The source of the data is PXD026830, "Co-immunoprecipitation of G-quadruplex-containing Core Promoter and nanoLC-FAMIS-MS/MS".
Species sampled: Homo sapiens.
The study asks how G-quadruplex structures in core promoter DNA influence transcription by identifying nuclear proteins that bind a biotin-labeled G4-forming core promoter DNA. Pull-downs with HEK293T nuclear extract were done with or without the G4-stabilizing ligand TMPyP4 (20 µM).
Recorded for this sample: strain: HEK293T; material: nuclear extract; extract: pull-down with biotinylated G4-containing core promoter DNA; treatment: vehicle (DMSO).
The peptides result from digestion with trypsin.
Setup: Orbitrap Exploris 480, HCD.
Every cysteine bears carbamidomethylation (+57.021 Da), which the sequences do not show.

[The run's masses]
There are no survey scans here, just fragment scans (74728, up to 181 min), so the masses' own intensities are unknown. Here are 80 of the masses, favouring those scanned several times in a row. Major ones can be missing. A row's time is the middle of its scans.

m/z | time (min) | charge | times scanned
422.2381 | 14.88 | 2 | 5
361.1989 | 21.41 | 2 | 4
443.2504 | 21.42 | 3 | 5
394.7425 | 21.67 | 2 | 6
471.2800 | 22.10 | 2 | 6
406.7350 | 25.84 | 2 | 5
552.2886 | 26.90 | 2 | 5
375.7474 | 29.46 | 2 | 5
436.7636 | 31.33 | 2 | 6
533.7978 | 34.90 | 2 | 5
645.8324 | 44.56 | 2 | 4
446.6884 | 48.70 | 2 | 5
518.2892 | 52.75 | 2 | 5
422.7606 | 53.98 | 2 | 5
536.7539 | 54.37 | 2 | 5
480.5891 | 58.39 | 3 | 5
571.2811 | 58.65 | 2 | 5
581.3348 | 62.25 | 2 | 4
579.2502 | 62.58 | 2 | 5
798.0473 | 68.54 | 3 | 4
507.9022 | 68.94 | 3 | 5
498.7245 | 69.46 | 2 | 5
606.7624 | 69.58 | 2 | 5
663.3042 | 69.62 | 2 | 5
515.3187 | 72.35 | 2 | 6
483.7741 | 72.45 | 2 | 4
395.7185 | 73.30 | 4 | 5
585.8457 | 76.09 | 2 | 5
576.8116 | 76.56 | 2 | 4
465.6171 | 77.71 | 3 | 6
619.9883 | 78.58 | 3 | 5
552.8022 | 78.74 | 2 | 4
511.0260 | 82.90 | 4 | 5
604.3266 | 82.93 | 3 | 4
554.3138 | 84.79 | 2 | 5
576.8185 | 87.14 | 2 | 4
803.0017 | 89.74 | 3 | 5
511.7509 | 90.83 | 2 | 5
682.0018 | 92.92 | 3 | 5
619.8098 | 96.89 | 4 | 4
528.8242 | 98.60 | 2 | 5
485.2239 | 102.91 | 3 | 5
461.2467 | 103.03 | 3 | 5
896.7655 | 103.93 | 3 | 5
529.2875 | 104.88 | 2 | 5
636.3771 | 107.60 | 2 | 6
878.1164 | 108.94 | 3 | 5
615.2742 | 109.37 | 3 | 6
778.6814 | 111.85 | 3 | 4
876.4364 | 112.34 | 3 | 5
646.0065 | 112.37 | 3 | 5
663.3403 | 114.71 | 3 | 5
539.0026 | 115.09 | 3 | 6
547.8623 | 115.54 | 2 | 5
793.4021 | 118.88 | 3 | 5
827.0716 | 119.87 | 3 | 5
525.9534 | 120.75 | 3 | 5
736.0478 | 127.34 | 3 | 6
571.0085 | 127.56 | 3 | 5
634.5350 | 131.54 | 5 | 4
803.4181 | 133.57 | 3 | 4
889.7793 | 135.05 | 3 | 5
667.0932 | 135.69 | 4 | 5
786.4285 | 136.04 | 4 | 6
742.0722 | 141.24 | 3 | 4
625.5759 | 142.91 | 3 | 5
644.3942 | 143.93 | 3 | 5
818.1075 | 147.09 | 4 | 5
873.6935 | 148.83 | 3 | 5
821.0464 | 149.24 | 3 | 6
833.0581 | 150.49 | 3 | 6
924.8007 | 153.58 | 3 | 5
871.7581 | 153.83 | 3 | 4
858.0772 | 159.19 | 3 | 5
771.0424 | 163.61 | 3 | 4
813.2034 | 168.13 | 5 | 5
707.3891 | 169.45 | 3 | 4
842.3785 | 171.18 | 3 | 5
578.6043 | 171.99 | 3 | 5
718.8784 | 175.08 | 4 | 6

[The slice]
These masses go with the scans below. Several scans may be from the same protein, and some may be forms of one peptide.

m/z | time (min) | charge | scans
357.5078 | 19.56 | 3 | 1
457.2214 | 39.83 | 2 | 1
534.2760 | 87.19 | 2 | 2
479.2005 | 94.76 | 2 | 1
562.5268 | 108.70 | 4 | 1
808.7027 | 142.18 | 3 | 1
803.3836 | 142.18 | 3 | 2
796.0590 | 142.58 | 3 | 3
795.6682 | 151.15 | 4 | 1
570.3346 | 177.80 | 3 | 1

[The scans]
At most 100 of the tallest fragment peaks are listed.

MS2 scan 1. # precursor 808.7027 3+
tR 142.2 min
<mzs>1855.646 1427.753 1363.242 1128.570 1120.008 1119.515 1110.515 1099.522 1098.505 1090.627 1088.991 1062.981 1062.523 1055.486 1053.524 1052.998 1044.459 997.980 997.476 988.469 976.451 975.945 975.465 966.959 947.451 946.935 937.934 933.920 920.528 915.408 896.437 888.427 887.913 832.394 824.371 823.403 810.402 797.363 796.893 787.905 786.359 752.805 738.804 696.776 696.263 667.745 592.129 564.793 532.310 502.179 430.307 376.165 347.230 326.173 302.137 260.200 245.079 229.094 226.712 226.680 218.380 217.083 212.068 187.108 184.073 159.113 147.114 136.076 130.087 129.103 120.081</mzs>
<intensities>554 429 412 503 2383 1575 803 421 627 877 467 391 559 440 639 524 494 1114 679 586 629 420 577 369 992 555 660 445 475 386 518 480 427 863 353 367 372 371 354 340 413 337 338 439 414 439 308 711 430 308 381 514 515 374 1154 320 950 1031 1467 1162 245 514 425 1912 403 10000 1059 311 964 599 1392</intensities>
Peak assignments:
147.114  y1 +K
260.200  y2 +L
347.230  y3 +S
532.310  y5 +GQ
920.528  y8 +IFQ
1090.627  y10 +GI
832.394  y15 2+
896.437  y16 2+ +Q
946.935  y17 2+ +T
997.476  y18 2+ +T
1119.515  y20 2+ +DE
187.108  b2 +SV
302.137  b3 +D
129.103  y1-H2O
130.087  y1-NH3
823.403  y15-H2O 2+
887.913  y16-NH3 2+
937.934  y17-H2O 2+
988.469  y18-H2O 2+
1052.998  y19-H2O 2+
1110.515  y20-H2O 2+
159.113  a2
217.083  DE-CO internal
245.079  DE internal
120.081  Imm-F
997.980  y18 2+ 13C
1120.008  y20 2+ 13C
Possible peptides:
- SVDETTQAMAFDGIIFQGQSLK + a calcium ion in place of two protons (+37.947 Da) (site open): 90%

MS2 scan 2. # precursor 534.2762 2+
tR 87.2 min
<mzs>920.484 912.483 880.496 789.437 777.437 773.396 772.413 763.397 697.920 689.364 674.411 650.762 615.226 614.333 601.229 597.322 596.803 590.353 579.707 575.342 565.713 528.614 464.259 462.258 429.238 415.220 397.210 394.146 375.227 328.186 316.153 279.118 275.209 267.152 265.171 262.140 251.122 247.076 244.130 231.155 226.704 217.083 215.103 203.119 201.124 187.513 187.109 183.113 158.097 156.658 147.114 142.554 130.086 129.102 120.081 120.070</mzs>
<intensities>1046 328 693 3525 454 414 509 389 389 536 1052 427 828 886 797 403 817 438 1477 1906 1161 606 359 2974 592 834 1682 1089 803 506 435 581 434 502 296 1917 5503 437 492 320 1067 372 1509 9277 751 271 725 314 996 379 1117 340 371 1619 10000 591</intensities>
Peak assignments:
147.114  y1 +K
262.140  y2 +D
375.227  y3 +I
462.258  y4 +S
575.342  y5 +I
674.411  y6 +V
789.437  y7 +D
920.484  y8 +M
279.118  b2 +FM
394.146  b3 +D
129.102  y1-H2O
130.086  y1-NH3
244.130  y2-H2O
772.413  y7-NH3
251.122  a2
183.113  IS-H2O internal
187.109  DV-CO internal
201.124  IS internal
215.103  DV internal
247.076  MD internal
316.153  SID internal
328.186  DVI internal
415.220  DVIS internal
429.238  ISID internal
120.081  Imm-F
Possible peptides:
- FMDVISIDK: 99%

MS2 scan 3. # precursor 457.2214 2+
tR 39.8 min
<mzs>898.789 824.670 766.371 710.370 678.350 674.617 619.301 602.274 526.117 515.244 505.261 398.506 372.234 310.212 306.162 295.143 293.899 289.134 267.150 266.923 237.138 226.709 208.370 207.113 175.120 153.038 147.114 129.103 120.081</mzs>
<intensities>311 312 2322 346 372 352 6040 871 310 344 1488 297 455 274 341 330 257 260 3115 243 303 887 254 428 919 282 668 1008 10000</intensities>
Peak assignments:
175.120  y1 +R
306.162  y2 +M
505.261  y4 +AQ
619.301  y5 +N
766.371  y6 +F
295.143  b2 +FF
289.134  y2-NH3
602.274  y5-NH3
267.150  a2
120.081  Imm-F
Possible peptides:
- FFNAQMR: 99%

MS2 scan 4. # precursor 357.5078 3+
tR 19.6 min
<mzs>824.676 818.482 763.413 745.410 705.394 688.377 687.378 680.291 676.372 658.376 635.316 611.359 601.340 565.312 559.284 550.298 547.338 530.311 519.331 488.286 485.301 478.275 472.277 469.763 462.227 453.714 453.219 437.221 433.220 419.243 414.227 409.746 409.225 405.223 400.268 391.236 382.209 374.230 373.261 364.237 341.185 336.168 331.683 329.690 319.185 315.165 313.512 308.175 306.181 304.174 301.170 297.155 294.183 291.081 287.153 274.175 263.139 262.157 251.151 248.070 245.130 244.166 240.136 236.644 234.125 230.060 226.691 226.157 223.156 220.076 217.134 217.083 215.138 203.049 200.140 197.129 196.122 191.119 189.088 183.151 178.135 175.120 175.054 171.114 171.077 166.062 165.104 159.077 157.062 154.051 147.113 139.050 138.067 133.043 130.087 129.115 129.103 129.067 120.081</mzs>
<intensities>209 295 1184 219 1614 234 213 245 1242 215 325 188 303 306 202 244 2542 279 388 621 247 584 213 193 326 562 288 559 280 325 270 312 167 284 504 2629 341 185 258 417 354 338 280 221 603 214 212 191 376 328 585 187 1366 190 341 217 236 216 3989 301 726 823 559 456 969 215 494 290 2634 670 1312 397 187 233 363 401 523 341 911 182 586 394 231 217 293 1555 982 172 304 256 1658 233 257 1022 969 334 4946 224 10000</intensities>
Peak assignments:
175.120  y1 +R
409.225  y3 +SF
676.372  y6 +LPG
763.413  y7 +S
382.209  y7 2+
462.227  y8 2+ +C
658.376  y6-H2O
329.690  y6-H2O 2+
745.410  y7-H2O
453.219  y8-H2O 2+
453.714  y8-NH3 2+
120.081  Imm-F
129.115  Imm-R
133.043  Imm-C(cam)
Possible peptides:
- FCSLPGSFR: 85%
- another sequence or form: 15%

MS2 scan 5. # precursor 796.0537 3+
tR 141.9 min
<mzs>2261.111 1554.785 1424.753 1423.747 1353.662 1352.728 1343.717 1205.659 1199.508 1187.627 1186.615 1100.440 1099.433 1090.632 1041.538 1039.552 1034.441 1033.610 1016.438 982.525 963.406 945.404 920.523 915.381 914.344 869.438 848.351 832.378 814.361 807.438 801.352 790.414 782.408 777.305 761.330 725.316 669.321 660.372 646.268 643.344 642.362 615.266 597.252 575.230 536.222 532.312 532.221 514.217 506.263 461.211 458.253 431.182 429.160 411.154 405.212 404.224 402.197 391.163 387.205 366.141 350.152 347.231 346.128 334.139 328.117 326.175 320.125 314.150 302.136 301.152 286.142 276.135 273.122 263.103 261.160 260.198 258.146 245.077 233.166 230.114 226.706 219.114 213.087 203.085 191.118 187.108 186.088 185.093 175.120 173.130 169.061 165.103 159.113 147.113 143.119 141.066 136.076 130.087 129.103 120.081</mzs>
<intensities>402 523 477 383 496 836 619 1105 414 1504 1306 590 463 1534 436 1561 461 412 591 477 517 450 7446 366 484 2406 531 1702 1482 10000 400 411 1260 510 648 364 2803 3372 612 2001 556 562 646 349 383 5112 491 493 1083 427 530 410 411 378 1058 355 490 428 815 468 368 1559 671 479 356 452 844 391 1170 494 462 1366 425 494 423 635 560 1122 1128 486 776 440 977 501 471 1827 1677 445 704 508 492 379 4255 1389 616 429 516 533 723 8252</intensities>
Compared with scan 1, the neutral mass is about 37.95 Da lighter. The peaks in common include that scan's b2, b3, y1, y2, y3, y5, y8 and y10.
Peak assignments:
147.113  y1 +K
260.198  y2 +L
347.231  y3 +S
532.312  y5 +GQ
660.372  y6 +Q
807.438  y7 +F
404.224  y7 2+
920.523  y8 +I
1033.610  y9 +I
1090.632  y10 +G
1205.659  y11 +D
1352.728  y12 +F
1423.747  y13 +A
187.108  b2 +SV
302.136  b3 +D
431.182  b4 +E
532.221  b5 +T
761.330  b7 +TQ
832.378  b8 +A
963.406  b9 +M
1034.441  b10 +A
129.103  y1-H2O
130.087  y1-NH3
258.146  y5-NH3 2+
642.362  y6-H2O
643.344  y6-NH3
790.414  y7-NH3
514.217  b5-H2O
615.266  b6-H2O
814.361  b8-H2O
945.404  b9-H2O
1016.438  b10-H2O
159.113  a2
191.118  AF-CO internal
203.085  AM internal
219.114  AF internal
230.114  TQ internal
233.166  IF-CO internal
245.077  DE internal
261.160  IF internal
263.103  FD internal
273.122  GQS internal
276.135  FQ internal
286.142  DGI internal
301.152  TQA internal
314.150  QGQ internal
320.125  FDG internal
328.117  DET-H2O internal
334.139  AFD internal
346.128  DET internal
350.152  MAF internal
391.163  AFDG internal
402.197  TTQA internal
120.081  Imm-F
1424.753  y13 13C
Possible peptides:
- SVDETTQAMAFDGIIFQGQSLK: 90%
Likely interfering peptide: ANPDPNCCLGVFGLSLYTTER (3+, m/z 795.37): y1 175.120, b2 186.088, y3 405.212, y5 669.321, y6 782.408, y7 869.438, y8 982.525, y9 1039.552, b10 1099.433, y10 1186.615

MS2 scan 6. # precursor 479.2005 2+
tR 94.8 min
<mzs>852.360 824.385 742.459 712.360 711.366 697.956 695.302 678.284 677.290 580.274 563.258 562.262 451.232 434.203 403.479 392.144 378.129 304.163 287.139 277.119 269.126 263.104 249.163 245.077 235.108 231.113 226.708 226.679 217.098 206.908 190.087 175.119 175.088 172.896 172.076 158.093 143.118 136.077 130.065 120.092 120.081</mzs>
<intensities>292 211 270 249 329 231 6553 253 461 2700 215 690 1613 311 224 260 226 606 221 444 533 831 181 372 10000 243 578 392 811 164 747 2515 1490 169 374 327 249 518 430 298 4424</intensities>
Peak assignments:
175.119  y1 +R
304.163  y2 +E
451.232  y3 +F
580.274  y4 +E
695.302  y5 +D
263.104  b2 +DF
378.129  b3 +D
158.093  y1-NH3
287.139  y2-NH3
434.203  y3-NH3
562.262  y4-H2O
677.290  y5-H2O
235.108  a2
245.077  DE internal
277.119  EF internal
392.144  FDE internal
120.081  Imm-F
Possible peptides:
- DFDEFER: 99%

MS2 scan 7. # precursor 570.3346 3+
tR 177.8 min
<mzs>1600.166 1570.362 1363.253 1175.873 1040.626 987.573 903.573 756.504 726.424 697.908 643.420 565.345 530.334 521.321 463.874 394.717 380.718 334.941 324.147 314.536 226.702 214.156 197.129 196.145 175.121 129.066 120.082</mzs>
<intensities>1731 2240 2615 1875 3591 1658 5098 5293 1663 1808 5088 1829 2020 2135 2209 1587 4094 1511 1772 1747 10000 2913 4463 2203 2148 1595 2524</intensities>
Peak assignments:
175.121  y1 +R
530.334  y4 +ELL
643.420  y5 +L
756.504  y6 +I
903.573  y7 +F
1040.626  y8 +H
394.717  b6-H2O 2+
214.156  a2
120.082  Imm-F
Possible peptides:
- QIQLWHFILELLR: 99%

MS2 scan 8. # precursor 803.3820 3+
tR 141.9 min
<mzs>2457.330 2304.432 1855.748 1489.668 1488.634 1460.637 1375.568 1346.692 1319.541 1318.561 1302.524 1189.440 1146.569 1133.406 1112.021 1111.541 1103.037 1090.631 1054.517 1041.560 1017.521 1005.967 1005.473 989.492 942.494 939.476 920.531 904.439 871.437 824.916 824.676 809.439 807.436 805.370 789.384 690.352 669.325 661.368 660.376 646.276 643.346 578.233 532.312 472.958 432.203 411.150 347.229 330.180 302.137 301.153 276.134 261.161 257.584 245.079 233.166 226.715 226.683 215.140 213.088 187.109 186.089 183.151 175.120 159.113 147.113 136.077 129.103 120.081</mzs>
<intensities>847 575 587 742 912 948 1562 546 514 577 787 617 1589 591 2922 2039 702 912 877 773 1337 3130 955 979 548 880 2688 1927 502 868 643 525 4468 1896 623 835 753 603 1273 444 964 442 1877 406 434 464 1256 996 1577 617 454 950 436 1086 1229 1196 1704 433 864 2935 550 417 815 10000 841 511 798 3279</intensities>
Relative to scan 5, this peptide measures about 21.98 Da heavier. Recurring here: scan 5's b3, y1, y3, y5, y6, y7, y8 and y10.
Peak assignments:
147.113  y1 +K
347.229  y3 +SL
532.312  y5 +GQ
660.376  y6 +Q
807.436  y7 +F
920.531  y8 +I
1090.631  y10 +GI
989.492  y18 2+
1111.541  y20 2+ +DE
187.109  b2 +SV
302.137  b3 +D
1375.568  b13
1488.634  b14 +I
129.103  y1-H2O
643.346  y6-NH3
1103.037  y20-NH3 2+
159.113  a2
1460.637  a14
186.089  QG internal
233.166  IF-CO internal
245.079  DE internal
261.161  IF internal
276.134  FQ internal
301.153  TQA internal
120.081  Imm-F
Possible peptides:
- SVDETTQAMAFDGIIFQGQSLK plus a sodium ion in place of a proton (+21.982 Da), site not determined: 90%

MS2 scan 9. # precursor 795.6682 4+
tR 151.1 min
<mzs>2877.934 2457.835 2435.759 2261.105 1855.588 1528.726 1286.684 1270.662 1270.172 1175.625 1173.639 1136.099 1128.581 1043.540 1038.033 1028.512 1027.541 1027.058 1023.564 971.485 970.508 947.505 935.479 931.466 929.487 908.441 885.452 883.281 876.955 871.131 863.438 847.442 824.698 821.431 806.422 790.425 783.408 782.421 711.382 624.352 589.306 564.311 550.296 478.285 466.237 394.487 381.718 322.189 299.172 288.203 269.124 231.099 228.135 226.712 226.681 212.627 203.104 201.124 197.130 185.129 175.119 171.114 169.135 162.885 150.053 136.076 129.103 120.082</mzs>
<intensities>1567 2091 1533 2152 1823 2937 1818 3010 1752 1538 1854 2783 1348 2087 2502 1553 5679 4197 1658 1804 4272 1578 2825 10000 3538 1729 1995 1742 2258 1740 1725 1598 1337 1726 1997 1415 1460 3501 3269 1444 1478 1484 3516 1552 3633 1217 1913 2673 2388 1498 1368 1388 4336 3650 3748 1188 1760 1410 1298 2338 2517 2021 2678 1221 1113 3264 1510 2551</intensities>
Peak assignments: nothing assigned
Possible peptides: not identified

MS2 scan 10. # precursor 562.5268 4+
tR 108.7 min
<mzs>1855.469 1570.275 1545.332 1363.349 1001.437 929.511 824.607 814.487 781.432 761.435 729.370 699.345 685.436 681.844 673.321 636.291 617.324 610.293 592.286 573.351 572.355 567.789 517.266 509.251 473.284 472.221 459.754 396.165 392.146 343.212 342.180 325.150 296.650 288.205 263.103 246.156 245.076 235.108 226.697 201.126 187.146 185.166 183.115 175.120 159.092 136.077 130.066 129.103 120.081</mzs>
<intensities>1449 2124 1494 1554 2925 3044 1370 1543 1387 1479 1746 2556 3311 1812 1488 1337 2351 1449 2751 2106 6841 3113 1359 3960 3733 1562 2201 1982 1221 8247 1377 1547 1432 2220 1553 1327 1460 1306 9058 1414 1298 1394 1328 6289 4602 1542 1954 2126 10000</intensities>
Peak assignments:
175.120  y1 +R
288.205  y2 +L
781.432  y6
459.754  y7 2+ +H
517.266  y8 2+ +D
567.789  y9 2+ +T
617.324  y10 2+ +V
681.844  y11 2+ +E
325.150  b3 +QVD(-18.01)
472.221  b4 +F
699.345  b6 +LN
120.081  Imm-F
159.092  Imm-W
Possible peptides:
- QVD(-18.01)FLNWEVTDHNLHELR: 70%
- QVDFLNWE(-18.01)VTDHNLHELR: 5%
- another sequence or form: 25%
Localization is not certain.

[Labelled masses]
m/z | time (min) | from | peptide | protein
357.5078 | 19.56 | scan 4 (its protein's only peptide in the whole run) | FCSLPGSFR | SLC6A3 (rests on one peptide)
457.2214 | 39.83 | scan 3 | FFNAQMR | U2AF2
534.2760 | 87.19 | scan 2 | FMDVISIDK | RPS4X
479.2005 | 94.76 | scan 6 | DFDEFER | U2AF2
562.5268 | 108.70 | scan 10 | QVD(-18.01)FLNWEVTDHNLHELR (uncertain) | IMP3, if the peptide is right
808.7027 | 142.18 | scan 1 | SVDETTQAMAFDGIIFQGQSLK with a calcium ion in place of two protons (+37.947 Da); the site is not settled | U2AF2
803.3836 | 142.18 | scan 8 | SVDETTQAMAFDGIIFQGQSLK and a sodium ion in place of a proton (+21.982 Da), position not fixed by the fragments | U2AF2
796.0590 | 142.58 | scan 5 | SVDETTQAMAFDGIIFQGQSLK | U2AF2
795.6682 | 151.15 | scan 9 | unknown | -
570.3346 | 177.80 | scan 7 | QIQLWHFILELLR | ERF

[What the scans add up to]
- Scans 1, 3, 5, 6 and 8: 3 peptides of Splicing factor U2AF 65 kDa subunit (U2AF2, P26368). These scans cover residues 3-9, 168-174 and 204-225 of its 475 residues.